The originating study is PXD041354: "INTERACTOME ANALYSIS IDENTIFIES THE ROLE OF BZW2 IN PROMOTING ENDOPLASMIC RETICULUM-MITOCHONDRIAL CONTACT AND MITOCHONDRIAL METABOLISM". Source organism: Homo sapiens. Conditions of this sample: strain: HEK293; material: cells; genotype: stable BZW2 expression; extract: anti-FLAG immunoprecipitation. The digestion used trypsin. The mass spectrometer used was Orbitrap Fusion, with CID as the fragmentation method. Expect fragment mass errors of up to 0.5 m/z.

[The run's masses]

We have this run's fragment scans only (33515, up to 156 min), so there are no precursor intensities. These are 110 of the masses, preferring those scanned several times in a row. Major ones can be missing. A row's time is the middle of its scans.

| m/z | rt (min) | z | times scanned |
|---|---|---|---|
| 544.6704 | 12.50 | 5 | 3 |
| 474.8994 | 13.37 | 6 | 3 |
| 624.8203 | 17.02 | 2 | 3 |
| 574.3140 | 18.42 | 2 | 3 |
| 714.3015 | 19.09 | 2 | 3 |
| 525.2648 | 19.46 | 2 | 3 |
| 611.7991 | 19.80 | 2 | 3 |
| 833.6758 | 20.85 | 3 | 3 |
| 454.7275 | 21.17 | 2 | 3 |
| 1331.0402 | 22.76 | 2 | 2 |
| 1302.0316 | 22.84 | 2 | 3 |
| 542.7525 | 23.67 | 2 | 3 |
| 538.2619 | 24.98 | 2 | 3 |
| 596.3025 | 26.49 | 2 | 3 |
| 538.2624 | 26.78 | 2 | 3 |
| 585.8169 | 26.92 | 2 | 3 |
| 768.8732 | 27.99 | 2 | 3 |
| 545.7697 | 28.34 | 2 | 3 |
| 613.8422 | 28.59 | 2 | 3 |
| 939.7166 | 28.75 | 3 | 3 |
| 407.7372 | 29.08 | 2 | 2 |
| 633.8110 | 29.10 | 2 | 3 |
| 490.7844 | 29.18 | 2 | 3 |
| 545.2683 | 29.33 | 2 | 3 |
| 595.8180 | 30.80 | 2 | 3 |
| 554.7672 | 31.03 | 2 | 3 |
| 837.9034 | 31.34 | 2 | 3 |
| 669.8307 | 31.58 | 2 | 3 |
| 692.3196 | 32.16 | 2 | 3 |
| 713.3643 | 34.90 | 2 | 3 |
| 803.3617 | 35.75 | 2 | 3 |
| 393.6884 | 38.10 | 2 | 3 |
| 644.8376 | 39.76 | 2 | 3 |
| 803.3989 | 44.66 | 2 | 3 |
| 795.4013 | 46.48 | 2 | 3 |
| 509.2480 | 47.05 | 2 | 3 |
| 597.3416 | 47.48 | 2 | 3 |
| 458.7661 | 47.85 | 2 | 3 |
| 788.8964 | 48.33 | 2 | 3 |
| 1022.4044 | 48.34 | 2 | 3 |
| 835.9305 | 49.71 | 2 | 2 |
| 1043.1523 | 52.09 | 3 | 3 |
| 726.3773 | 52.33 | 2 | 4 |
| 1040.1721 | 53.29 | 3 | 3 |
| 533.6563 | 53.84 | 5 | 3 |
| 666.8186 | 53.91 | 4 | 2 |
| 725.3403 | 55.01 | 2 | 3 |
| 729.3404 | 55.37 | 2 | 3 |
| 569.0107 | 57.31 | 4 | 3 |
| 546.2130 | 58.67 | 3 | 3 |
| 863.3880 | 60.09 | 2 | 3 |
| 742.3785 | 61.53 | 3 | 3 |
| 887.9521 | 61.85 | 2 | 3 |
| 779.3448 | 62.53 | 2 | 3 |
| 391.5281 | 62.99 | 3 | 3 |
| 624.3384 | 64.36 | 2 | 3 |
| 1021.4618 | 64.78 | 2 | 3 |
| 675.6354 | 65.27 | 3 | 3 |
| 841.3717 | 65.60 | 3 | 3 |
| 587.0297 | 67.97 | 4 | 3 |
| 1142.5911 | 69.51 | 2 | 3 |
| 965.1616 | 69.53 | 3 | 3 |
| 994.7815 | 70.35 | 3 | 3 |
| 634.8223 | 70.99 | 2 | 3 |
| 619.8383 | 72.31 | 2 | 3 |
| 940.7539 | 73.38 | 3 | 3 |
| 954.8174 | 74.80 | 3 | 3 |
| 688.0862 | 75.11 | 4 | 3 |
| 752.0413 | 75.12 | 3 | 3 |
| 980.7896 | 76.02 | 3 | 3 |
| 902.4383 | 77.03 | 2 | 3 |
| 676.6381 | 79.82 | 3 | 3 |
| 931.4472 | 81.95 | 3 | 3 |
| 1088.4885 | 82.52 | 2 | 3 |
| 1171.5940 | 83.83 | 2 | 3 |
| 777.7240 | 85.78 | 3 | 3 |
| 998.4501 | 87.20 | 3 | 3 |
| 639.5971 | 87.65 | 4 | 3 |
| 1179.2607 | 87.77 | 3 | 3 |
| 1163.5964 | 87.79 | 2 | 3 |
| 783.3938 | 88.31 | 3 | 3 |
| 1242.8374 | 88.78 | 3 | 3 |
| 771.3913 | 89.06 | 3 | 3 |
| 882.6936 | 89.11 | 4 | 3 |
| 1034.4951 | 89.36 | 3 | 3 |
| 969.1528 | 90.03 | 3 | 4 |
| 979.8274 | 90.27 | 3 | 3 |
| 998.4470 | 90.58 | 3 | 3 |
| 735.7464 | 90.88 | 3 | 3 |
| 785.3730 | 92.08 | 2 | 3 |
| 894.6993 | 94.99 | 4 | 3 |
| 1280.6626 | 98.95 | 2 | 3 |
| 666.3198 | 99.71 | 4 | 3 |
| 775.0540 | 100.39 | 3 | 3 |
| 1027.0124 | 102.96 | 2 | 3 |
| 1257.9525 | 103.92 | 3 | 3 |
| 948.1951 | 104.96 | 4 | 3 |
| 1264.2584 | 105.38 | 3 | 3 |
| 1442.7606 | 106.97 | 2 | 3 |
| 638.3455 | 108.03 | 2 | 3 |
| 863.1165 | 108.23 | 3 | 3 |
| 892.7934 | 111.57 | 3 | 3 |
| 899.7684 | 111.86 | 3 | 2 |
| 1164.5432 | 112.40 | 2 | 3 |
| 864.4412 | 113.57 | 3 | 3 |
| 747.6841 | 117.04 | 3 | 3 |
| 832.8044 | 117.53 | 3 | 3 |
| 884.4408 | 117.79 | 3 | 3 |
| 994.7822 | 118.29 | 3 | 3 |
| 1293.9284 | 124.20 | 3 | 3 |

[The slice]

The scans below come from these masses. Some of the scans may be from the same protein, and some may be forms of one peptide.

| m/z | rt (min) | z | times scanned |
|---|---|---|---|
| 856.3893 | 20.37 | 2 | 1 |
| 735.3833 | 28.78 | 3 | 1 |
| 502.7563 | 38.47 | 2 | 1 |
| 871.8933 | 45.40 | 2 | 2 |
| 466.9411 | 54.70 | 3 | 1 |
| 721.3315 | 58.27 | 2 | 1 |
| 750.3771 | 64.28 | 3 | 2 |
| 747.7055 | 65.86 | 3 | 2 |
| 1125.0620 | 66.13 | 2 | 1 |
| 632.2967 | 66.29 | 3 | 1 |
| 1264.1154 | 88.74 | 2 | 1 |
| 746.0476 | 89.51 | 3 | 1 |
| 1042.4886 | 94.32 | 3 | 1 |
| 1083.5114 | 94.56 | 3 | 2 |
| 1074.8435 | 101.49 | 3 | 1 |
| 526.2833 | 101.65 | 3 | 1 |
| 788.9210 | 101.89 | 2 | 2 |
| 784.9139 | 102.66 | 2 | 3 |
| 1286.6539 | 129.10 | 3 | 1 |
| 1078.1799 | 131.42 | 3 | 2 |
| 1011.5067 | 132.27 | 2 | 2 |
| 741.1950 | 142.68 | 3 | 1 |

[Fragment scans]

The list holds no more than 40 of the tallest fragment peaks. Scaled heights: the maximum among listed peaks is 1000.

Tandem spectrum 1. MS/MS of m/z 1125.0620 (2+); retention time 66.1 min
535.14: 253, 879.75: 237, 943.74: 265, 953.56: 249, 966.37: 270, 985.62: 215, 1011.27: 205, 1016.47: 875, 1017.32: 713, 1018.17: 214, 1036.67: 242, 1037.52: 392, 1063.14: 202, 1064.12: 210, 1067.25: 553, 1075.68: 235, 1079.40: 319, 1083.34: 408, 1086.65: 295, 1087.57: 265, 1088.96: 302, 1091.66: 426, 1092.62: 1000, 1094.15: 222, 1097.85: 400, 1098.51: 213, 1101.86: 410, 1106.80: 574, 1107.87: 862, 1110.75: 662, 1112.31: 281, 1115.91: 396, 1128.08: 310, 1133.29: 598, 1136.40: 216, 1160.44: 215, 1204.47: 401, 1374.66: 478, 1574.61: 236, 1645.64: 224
Suggested sequence: TELFIAAEGIHTGQFVYC(+57.02)GK(+8.01) [probable, 90%]
Protein: Large ribosomal subunit protein uL2 (RPL8, P62917)
Ion assignments:
535.14	y4
966.37	y8
1067.25	y9
1204.47	y10
1374.66	y12
1574.61	y14
1645.64	y15
879.75	y16²⁺
953.56	y17²⁺
1115.91	parent-H2O²⁺

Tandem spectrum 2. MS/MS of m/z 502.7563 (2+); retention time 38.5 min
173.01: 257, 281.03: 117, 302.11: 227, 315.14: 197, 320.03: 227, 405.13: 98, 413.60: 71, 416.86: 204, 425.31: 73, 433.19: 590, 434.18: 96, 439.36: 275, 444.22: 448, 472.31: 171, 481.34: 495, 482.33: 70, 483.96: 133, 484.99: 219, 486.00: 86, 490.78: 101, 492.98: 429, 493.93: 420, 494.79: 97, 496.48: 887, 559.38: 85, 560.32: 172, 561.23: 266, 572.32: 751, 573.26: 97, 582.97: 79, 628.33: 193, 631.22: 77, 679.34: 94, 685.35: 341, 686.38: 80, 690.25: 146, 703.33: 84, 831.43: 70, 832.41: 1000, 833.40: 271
Suggested sequence: (+43.01)-EFIQEPAK [probable, 90%]
Protein: Protein arginine N-methyltransferase 5 (PRMT5, O14744)
Ion assignments:
315.14	y3
444.22	y4
572.32	y5
685.35	y6
832.41	y7
416.86	y7²⁺
173.01	b1
320.03	b2
433.19	b3
561.23	b4
690.25	b5
302.11	b2-H2O
405.13	a3
434.18	b3+i
573.26	y5+i
686.38	y6+i
833.40	y7+i

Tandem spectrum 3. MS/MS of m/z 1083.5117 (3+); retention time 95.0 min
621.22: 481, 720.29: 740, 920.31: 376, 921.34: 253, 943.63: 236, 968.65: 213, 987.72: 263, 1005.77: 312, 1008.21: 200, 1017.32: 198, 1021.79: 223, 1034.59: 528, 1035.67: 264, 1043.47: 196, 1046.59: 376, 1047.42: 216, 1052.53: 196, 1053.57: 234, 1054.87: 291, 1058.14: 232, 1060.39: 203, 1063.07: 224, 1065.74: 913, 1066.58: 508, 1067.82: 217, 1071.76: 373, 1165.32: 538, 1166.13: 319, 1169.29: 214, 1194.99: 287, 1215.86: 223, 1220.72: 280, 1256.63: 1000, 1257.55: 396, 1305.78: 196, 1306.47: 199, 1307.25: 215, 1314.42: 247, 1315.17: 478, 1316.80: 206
Suggested sequence: NPNAVVTLENWQFEEWGSQVTVVSSDM(+15.99)R(+10.01) [possible, 60%]
Protein: Protein arginine N-methyltransferase 5 (PRMT5, O14744), if the peptide is right
Ion assignments:
621.22	y5
720.29	y6
920.31	y8
1005.77	y17²⁺
1220.72	y20²⁺
1052.53	b10
1008.21	b17²⁺
1165.32	b20²⁺
1215.86	b21²⁺
1034.59	b10-H2O
1305.78	b23-H2O²⁺
921.34	y8+i
1035.67	b10-H2O+i

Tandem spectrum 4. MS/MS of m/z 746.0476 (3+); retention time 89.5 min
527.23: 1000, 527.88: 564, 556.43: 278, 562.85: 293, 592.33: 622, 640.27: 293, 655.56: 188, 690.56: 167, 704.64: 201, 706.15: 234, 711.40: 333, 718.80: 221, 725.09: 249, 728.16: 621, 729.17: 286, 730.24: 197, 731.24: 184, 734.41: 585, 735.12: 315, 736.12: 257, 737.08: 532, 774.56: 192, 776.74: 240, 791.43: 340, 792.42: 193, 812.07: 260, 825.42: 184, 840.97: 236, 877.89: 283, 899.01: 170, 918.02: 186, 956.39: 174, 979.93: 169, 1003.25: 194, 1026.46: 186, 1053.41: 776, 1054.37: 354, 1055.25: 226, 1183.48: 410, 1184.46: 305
Suggested sequence: LVEGLQGQTWAPDWVEELR(+10.01) [probable, 90%]
Protein: 2-hydroxyacyl-CoA lyase 2 (ILVBL, A1L0T0)
Ion assignments:
956.39	y7
1053.41	y8
527.23	y8²⁺
562.85	y9²⁺
706.15	y11²⁺
640.27	b6
825.42	b8
1183.48	b11
592.33	b11²⁺
791.43	b14²⁺
840.97	b15²⁺
1026.46	b18²⁺
1054.37	y8+i
1184.46	b11+i

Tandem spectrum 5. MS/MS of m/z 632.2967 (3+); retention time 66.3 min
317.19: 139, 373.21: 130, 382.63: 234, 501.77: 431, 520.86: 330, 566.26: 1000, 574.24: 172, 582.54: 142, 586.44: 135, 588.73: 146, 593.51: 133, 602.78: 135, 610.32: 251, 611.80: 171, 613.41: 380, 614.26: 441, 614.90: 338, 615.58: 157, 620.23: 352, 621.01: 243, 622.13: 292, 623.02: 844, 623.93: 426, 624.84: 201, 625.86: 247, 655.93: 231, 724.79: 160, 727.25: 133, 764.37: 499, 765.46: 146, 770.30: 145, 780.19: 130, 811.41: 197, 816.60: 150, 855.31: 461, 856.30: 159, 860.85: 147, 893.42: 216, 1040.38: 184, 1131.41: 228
Suggested sequence: (+43.01)-DRDPEAQFEMPYVVR [likely, 65%]
Protein: Protein arginine N-methyltransferase 5 (PRMT5, O14744), if the peptide is right
Ion assignments:
373.21	y3
317.19	y5²⁺
764.37	y6
382.63	y6²⁺
893.42	y7
1040.38	y8
520.86	y8²⁺
620.23	y10²⁺
727.25	b6
855.31	b7
501.77	b8²⁺
1131.41	b9
566.26	b9²⁺
811.41	b13²⁺
860.85	b14²⁺
765.46	y6+i
856.30	b7+i

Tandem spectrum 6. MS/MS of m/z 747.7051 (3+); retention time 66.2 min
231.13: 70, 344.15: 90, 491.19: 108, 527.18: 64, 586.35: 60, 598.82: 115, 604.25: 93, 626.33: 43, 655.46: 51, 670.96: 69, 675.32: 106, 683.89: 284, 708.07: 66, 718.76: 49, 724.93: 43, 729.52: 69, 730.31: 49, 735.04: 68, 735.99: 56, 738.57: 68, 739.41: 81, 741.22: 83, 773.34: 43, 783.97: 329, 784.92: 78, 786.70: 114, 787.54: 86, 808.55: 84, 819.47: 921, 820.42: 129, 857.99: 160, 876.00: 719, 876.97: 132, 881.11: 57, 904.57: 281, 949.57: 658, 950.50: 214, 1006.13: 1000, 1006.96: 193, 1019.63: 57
Relative to scan 1, the neutral mass is about 8.02 Da lighter. Shifted by that mass, divided by the ion's charge: scan 1's y4 to 527.18, y16²⁺ to 876.00, y17²⁺ to 949.57.
Suggested sequence: TELFIAAEGIHTGQFVYC(+57.02)GK [confident, 99%]
Protein: Large ribosomal subunit protein uL2 (RPL8, P62917)
Ion assignments:
527.18	y4
626.33	y5
773.34	y6
598.82	y10²⁺
655.46	y11²⁺
683.89	y12²⁺
783.97	y14²⁺
819.47	y15²⁺
876.00	y16²⁺
949.57	y17²⁺
1006.13	y18²⁺
231.13	b2
344.15	b3
491.19	b4
604.25	b5
675.32	b6
735.04	b14²⁺
808.55	b15²⁺
857.99	b16²⁺
1019.63	b18²⁺
739.41	y13-H2O²⁺
586.35	b5-H2O

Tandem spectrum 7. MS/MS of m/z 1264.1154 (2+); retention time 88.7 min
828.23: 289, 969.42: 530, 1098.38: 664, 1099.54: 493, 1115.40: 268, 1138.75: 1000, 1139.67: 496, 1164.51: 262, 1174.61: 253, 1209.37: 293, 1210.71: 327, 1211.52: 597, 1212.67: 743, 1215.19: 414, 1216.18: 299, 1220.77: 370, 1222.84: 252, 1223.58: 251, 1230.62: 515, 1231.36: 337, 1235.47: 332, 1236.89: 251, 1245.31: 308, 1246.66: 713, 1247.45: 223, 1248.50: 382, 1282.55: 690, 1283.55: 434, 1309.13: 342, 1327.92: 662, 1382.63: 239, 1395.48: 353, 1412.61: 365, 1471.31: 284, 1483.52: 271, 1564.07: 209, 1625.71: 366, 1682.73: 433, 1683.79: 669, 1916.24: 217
Suggested sequence: WNTDNTLGTEIAIEDQIC(+57.02)QGLK(+8.01) [probable, 90%]
Protein: Non-selective voltage-gated ion channel VDAC2 (VDAC2, P45880)
Ion assignments:
969.42	y8
1098.38	y9
1211.52	y10
1282.55	y11
1395.48	y12
1625.71	y14
1682.73	y15
828.23	b7-NH3
1115.40	b10-NH3
1412.61	b13-NH3
1099.54	y9+i
1283.55	y11+i

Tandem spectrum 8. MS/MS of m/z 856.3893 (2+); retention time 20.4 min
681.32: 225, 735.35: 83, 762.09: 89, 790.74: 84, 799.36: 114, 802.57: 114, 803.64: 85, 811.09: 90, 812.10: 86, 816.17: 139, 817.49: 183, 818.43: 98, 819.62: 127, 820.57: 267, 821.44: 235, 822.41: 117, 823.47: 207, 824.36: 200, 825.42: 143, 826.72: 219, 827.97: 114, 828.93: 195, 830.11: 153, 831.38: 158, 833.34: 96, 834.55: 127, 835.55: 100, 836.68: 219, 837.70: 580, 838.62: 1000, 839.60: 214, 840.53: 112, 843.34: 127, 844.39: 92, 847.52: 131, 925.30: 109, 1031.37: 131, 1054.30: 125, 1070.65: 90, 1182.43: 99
Suggested sequence: IESSLQEDEPENDAK(+8.01) [likely, 75%]
Protein: Complex I assembly factor TIMMDC1, mitochondrial (TIMMDC1, Q9NPL8), if the peptide is right
Ion assignments:
681.32	y6
925.30	y8
1054.30	y9
1182.43	y10
1031.37	b9
847.52	parent-H2O²⁺

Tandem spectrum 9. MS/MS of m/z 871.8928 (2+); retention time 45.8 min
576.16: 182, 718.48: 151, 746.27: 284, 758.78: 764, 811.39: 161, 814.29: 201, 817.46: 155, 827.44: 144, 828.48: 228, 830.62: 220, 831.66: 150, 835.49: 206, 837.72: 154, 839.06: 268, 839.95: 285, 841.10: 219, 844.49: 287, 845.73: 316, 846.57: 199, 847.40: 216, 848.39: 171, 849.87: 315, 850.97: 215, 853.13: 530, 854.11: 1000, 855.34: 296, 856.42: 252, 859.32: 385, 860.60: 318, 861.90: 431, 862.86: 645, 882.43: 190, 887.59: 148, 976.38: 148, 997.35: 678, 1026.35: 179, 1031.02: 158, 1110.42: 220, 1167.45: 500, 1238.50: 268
Suggested sequence: LLMM(+15.99)AGIDDC(+57.02)YTSAR(+10.01) [possible, 55%] or LLM(+15.99)MAGIDDC(+57.02)YTSAR(+10.01) [possible, 40%]
Protein: Small ribosomal subunit protein uS5 (RPS2, P15880)
Ion assignments (best match):
882.43	y7
997.35	y8
1110.42	y9
1167.45	y10
1238.50	y11
758.78	y13²⁺
576.16	b5
746.27	b7
976.38	b9
862.86	parent-H2O²⁺

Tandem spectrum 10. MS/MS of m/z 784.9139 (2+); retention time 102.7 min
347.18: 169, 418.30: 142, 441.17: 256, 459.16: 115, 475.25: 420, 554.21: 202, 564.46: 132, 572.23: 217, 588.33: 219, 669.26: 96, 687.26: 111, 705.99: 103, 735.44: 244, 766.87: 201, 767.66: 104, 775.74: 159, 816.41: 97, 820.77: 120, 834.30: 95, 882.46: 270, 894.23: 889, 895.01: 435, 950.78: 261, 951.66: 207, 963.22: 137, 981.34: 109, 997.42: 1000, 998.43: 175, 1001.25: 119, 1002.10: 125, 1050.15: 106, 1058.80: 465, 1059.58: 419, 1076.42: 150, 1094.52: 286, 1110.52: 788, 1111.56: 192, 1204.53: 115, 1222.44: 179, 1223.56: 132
Suggested sequence: ESEIIDFFLGASLK [confident, 99%]
Protein: Small ribosomal subunit protein uS5 (RPS2, P15880)
Ion assignments:
347.18	y3
418.30	y4
475.25	y5
588.33	y6
735.44	y7
882.46	y8
997.42	y9
1110.52	y10
459.16	b4
572.23	b5
687.26	b6
834.30	b7
981.34	b8
1094.52	b9
1222.44	b11
441.17	b4-H2O
554.21	b5-H2O
669.26	b6-H2O
816.41	b7-H2O
1076.42	b9-H2O
1204.53	b11-H2O
775.74	parent-H2O²⁺
998.43	y9+i
1111.56	y10+i

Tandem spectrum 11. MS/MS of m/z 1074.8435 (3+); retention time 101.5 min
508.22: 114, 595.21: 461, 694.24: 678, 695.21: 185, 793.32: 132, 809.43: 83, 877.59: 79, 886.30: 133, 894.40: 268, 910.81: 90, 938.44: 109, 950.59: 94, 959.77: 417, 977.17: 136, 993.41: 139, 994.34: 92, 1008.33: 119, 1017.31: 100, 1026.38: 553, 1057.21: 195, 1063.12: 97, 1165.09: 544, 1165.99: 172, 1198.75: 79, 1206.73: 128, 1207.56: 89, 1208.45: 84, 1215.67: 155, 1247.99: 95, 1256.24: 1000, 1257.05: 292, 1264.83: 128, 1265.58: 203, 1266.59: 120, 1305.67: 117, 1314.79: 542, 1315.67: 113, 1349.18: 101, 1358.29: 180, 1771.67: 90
Suggested sequence: NPNAVVTLENWQFEEWGSQVTVVSSDMR [probable, 90%]
Protein: Protein arginine N-methyltransferase 5 (PRMT5, O14744)
Ion assignments:
508.22	y4
595.21	y5
694.24	y6
793.32	y7
894.40	y8
993.41	y9
1265.58	y12
809.43	b8
938.44	b9
1771.67	b15
886.30	b15²⁺
1008.33	b17²⁺
1165.09	b20²⁺
1215.67	b21²⁺
1358.29	b24²⁺
1198.75	y20-H2O²⁺
877.59	b15-H2O²⁺
1206.73	b21-H2O²⁺
1256.24	b22-H2O²⁺
1349.18	b24-H2O²⁺
1305.67	b23-H2O²⁺ or y22-H2O²⁺
1314.79	y22²⁺ or b23²⁺
695.21	y6+i
994.34	y9+i
1266.59	y12+i

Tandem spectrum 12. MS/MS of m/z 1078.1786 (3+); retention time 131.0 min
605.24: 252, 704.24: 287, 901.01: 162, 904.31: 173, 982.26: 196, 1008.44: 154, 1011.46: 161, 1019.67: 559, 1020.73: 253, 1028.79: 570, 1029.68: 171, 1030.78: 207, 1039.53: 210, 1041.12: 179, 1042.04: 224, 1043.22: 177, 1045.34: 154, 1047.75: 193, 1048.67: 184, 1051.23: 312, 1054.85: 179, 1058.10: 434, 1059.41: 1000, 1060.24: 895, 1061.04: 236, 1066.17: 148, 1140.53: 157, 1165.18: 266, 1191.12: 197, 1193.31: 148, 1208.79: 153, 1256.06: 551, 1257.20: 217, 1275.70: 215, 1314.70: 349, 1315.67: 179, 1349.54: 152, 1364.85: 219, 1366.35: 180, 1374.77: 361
Against scan 11, this peptide measures about 10.01 Da heavier. Shared peaks include that scan's b17²⁺ and b20²⁺. Moved by the same mass: that scan's y5 to 605.24, y6 to 704.24, y8 to 904.31, y12 to 1275.70.
Suggested sequence: NPNAVVTLENWQFEEWGSQVTVVSSDMR(+10.01) [possible, 60%]
Protein: Protein arginine N-methyltransferase 5 (PRMT5, O14744), if the peptide is right
Ion assignments:
605.24	y5
704.24	y6
904.31	y8
1275.70	y12
1008.44	b17²⁺
1051.23	b18²⁺
1165.18	b20²⁺
1314.70	b23²⁺
1256.06	b22-H2O²⁺

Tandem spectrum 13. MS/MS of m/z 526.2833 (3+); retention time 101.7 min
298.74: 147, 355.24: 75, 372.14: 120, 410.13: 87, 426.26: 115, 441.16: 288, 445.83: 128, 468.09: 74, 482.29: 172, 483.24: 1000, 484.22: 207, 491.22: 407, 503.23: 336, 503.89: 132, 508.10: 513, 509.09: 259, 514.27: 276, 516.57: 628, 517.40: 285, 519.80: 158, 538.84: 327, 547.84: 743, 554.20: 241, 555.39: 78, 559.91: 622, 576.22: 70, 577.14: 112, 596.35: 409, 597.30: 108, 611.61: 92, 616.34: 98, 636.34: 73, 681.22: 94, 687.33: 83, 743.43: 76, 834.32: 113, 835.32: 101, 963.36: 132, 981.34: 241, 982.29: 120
Relative to scan 10, the neutral mass is about 8.01 Da heavier. Shared peaks include scan 10's b6, b7 and b8. Shifted by that mass: that scan's y3 to 355.24, y4 to 426.26, y5 to 483.24, y6 to 596.35, y7 to 743.43.
Suggested sequence: ESEIIDFFLGASLK(+8.01) [confident, 99%]
Protein: Small ribosomal subunit protein uS5 (RPS2, P15880)
Ion assignments:
355.24	y3
426.26	y4
483.24	y5
596.35	y6
298.74	y6²⁺
743.43	y7
372.14	y7²⁺
445.83	y8²⁺
503.23	y9²⁺
559.91	y10²⁺
616.34	y11²⁺
681.22	y12²⁺
687.33	b6
834.32	b7
981.34	b8
491.22	b8²⁺
547.84	b9²⁺
576.22	b10²⁺
441.16	b4-H2O
554.20	b5-H2O
963.36	b8-H2O
482.29	b8-H2O²⁺
538.84	b9-H2O²⁺
484.22	y5+i
555.39	b5-H2O+i
597.30	y6+i
982.29	b8+i

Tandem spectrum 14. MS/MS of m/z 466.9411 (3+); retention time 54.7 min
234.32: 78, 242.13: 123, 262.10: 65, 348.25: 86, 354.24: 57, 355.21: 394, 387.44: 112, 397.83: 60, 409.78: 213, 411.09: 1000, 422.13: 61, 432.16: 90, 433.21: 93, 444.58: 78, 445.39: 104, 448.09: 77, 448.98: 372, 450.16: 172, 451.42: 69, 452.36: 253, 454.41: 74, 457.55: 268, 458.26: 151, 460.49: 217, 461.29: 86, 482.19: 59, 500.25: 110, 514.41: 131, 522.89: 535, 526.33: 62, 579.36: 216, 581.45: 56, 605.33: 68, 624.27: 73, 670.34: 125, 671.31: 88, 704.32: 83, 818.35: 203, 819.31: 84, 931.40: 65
Suggested sequence: DGHPVVVNILIGR(+10.01) [confident, 99%]
Protein: 2-hydroxyacyl-CoA lyase 2 (ILVBL, A1L0T0)
Ion assignments:
242.13	y2
355.21	y3
581.45	y5
348.25	y6²⁺
397.83	y7²⁺
605.33	b6
704.32	b7
818.35	b8
931.40	b9
522.89	b10²⁺
579.36	b11²⁺
409.78	b8²⁺ or y11³⁺
819.31	b8+i

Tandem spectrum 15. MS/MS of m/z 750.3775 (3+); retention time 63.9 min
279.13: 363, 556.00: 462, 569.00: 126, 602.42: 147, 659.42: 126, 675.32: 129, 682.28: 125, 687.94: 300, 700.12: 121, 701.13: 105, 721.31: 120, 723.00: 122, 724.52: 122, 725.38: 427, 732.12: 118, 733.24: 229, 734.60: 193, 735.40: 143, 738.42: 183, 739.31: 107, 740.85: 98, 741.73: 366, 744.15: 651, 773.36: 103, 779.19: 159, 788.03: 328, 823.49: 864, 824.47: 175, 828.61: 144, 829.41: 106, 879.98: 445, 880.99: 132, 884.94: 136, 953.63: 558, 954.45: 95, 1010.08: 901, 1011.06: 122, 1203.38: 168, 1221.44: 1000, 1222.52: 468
Compared with scan 6, this peptide measures about 8.02 Da heavier. The peaks in common include that scan's b6. Moved by the same mass, divided by the ion's charge: scan 6's y11²⁺ to 659.42, y12²⁺ to 687.94, y14²⁺ to 788.03, y15²⁺ to 823.49, y16²⁺ to 879.98.
Suggested sequence: TELFIAAEGIHTGQFVYC(+57.02)GK(+8.01) [probable, 90%]
Protein: Large ribosomal subunit protein uL2 (RPL8, P62917)
Ion assignments:
659.42	y11²⁺
687.94	y12²⁺
788.03	y14²⁺
823.49	y15²⁺
879.98	y16²⁺
953.63	y17²⁺
1010.08	y18²⁺
675.32	b6

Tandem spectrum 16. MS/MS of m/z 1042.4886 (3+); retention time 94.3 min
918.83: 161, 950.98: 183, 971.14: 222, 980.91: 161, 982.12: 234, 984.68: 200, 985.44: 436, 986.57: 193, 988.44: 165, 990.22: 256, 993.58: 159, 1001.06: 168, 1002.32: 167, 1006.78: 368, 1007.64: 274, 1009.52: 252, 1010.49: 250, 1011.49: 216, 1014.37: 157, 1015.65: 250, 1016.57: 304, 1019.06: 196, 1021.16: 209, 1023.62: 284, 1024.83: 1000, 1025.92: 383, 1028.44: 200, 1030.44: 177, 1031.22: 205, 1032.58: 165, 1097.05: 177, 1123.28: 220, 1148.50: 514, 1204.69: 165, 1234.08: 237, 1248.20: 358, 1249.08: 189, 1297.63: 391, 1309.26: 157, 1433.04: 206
Suggested sequence: FEQLISIGSSYNYGNEDQAEFLC(+57.02)VVSR [possible, 60%]
Protein: BTB/POZ domain-containing protein KCTD2 (KCTD2, Q14681), if the peptide is right
Ion assignments:
1009.52	y8
1032.58	y17²⁺
1148.50	y20²⁺
1204.69	y21²⁺
1248.20	y22²⁺
1023.62	b18²⁺ or y17-H2O²⁺

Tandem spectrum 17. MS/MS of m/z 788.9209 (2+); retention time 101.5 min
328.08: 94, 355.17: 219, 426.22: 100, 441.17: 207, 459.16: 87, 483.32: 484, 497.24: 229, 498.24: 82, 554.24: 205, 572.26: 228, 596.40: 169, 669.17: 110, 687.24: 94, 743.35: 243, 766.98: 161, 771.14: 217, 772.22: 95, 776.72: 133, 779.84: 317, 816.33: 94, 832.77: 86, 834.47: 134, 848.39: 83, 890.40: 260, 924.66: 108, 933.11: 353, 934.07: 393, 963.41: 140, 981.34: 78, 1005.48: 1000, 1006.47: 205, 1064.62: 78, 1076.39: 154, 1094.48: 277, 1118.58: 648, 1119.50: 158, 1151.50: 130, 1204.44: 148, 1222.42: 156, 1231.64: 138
The same neutral mass as scan 13, at another charge and at about the same time. Recurring here: scan 13's b6, b7, b8, y3, y4, y5, y6 and y7.
Suggested sequence: ESEIIDFFLGASLK(+8.01) [confident, 99%]
Protein: Small ribosomal subunit protein uS5 (RPS2, P15880)
Ion assignments:
355.17	y3
426.22	y4
483.32	y5
596.40	y6
743.35	y7
890.40	y8
1005.48	y9
1118.58	y10
1231.64	y11
459.16	b4
572.26	b5
687.24	b6
834.47	b7
981.34	b8
1094.48	b9
1151.50	b10
1222.42	b11
328.08	b3-H2O
441.17	b4-H2O
554.24	b5-H2O
669.17	b6-H2O
816.33	b7-H2O
963.41	b8-H2O
1076.39	b9-H2O
1204.44	b11-H2O
779.84	parent-H2O²⁺
1006.47	y9+i
1119.50	y10+i

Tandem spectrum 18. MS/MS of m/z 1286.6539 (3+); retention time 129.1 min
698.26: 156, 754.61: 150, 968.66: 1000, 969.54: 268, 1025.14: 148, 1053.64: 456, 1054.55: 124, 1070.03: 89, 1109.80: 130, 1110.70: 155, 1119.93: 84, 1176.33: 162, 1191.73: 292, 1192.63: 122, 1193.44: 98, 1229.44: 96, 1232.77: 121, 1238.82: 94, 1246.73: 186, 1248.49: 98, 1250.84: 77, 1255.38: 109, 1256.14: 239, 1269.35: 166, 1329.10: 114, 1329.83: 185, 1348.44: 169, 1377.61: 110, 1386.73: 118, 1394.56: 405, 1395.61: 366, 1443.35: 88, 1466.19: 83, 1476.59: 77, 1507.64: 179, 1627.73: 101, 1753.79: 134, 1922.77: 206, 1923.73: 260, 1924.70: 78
Suggested sequence: NSEAAMLQELNFGAYLGLPAFLLPLNQEDNTNLAR(+10.01) [probable, 90%]
Protein: Protein arginine N-methyltransferase 5 (PRMT5, O14744)
Ion assignments:
698.26	y6
1394.56	y12
1507.64	y13
968.66	y17²⁺
1025.14	y18²⁺
1053.64	y19²⁺
1109.80	y20²⁺
1191.73	y21²⁺
1256.14	y23²⁺
1329.10	y24²⁺
1627.73	y29²⁺
1348.44	b12
1476.59	b14
1922.77	b18
1119.93	b21²⁺
1176.33	b22²⁺
1232.77	b23²⁺
1246.73	y23-H2O²⁺
1395.61	y12+i
1923.73	b18+i

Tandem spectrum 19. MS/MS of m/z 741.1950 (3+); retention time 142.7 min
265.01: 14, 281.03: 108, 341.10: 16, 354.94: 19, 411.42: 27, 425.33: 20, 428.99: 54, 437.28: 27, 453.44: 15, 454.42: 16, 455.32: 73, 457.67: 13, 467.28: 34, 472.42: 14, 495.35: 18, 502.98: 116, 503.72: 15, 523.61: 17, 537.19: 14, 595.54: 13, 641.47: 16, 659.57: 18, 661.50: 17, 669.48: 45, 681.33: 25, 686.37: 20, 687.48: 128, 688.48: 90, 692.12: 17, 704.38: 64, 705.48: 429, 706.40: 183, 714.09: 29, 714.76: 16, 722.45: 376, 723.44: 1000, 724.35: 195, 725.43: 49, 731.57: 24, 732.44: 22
Suggested sequence: unknown

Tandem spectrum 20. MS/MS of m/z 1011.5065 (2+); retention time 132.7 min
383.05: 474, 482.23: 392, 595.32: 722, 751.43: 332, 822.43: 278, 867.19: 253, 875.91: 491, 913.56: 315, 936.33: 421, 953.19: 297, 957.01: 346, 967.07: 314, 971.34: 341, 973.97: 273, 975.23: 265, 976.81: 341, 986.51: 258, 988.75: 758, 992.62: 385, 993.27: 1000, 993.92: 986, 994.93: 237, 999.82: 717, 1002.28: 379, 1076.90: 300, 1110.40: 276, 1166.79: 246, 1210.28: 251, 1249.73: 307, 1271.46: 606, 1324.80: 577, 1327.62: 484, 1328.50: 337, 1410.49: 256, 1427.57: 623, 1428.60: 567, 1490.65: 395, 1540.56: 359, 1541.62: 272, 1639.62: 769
Suggested sequence: DHSFFRWLHPSPDKPR [possible, 45%] or NVIFEIGPTEEVGDFEVK [unlikely, 5%]
Protein: Rho family-interacting cell polarization regulator 2 (RIPOR2, Q9Y4F9), if the peptide is right
Ion assignments (best match):
1410.49	b11
875.91	b14²⁺
1002.28	parent-H2O²⁺

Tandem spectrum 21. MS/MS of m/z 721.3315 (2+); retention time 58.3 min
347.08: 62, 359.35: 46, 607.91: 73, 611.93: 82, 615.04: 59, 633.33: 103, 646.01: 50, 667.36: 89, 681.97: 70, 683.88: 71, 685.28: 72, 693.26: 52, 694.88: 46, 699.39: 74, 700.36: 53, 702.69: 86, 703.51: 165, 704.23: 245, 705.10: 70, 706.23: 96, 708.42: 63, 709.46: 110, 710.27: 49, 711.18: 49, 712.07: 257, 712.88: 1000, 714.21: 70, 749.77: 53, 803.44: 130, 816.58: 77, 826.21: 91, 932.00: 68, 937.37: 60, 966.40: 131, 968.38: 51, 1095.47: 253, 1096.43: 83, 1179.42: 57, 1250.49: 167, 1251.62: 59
Suggested sequence: WC(+57.02)EYGLTFTEK(+8.01) [likely, 65%]
Protein: Non-selective voltage-gated ion channel VDAC2 (VDAC2, P45880), if the peptide is right
Ion assignments:
633.33	y5
803.44	y7
966.40	y8
1095.47	y9
347.08	b2
712.07	parent-H2O²⁺
1096.43	y9+i

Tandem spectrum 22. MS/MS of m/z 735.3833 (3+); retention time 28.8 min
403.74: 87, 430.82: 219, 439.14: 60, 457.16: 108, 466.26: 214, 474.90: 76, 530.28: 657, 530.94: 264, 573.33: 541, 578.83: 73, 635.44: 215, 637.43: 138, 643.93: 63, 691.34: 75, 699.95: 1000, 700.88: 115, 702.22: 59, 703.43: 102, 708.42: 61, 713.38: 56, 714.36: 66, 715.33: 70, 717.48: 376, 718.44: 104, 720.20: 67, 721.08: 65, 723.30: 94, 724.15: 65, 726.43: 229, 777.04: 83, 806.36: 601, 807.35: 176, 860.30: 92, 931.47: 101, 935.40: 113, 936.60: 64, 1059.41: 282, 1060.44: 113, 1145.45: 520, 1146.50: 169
Suggested sequence: no confident match

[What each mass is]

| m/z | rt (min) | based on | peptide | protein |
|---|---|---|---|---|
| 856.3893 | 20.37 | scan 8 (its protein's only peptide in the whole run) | IESSLQEDEPENDAK(+8.01) (uncertain) | TIMMDC1, if the peptide is right (rests on one peptide) |
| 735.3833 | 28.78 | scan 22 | unassigned | - |
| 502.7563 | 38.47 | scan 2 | (+43.01)-EFIQEPAK | PRMT5 |
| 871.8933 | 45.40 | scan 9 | LLMM(+15.99)AGIDDC(+57.02)YTSAR(+10.01) (site uncertain) | RPS2 |
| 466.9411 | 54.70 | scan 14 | DGHPVVVNILIGR(+10.01) | ILVBL |
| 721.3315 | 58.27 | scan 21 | WC(+57.02)EYGLTFTEK(+8.01) (uncertain) | VDAC2, if the peptide is right |
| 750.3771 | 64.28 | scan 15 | TELFIAAEGIHTGQFVYC(+57.02)GK(+8.01) | RPL8 |
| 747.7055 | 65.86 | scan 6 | TELFIAAEGIHTGQFVYC(+57.02)GK | RPL8 |
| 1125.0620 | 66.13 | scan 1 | TELFIAAEGIHTGQFVYC(+57.02)GK(+8.01) | RPL8 |
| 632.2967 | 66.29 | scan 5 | (+43.01)-DRDPEAQFEMPYVVR (uncertain) | PRMT5, if the peptide is right |
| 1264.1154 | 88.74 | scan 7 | WNTDNTLGTEIAIEDQIC(+57.02)QGLK(+8.01) | VDAC2 |
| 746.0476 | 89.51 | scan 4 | LVEGLQGQTWAPDWVEELR(+10.01) | ILVBL |
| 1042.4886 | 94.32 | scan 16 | FEQLISIGSSYNYGNEDQAEFLC(+57.02)VVSR (uncertain) | KCTD2, if the peptide is right |
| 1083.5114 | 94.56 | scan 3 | NPNAVVTLENWQFEEWGSQVTVVSSDM(+15.99)R(+10.01) (uncertain) | PRMT5, if the peptide is right |
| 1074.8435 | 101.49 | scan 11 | NPNAVVTLENWQFEEWGSQVTVVSSDMR | PRMT5 |
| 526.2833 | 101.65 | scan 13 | ESEIIDFFLGASLK(+8.01) | RPS2 |
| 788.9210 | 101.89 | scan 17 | ESEIIDFFLGASLK(+8.01) | RPS2 |
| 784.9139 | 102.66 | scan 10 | ESEIIDFFLGASLK | RPS2 |
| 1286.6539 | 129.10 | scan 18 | NSEAAMLQELNFGAYLGLPAFLLPLNQEDNTNLAR(+10.01) | PRMT5 |
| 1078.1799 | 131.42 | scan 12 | NPNAVVTLENWQFEEWGSQVTVVSSDMR(+10.01) (uncertain) | PRMT5, if the peptide is right |
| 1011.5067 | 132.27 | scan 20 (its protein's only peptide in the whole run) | DHSFFRWLHPSPDKPR (only a guess) | RIPOR2, if the peptide is right (rests on one peptide) |
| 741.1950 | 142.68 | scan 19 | unassigned | - |

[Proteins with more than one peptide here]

- Scans 2, 11 and 18: 3 peptides of Protein arginine N-methyltransferase 5 (PRMT5, O14744). These scans cover residues 53-60, 102-136 and 394-421 of its 637 residues. Scans 3, 5 and 12 may belong here too.
- Scans 4 and 14: 2 peptides of 2-hydroxyacyl-CoA lyase 2 (ILVBL, A1L0T0). These scans cover residues 405-423 and 610-622 of its 632 residues.
- Scans 9, 10, 13 and 17: 2 peptides of Small ribosomal subunit protein uS5 (RPS2, P15880). These scans cover residues 90-103 and 213-227 of its 293 residues.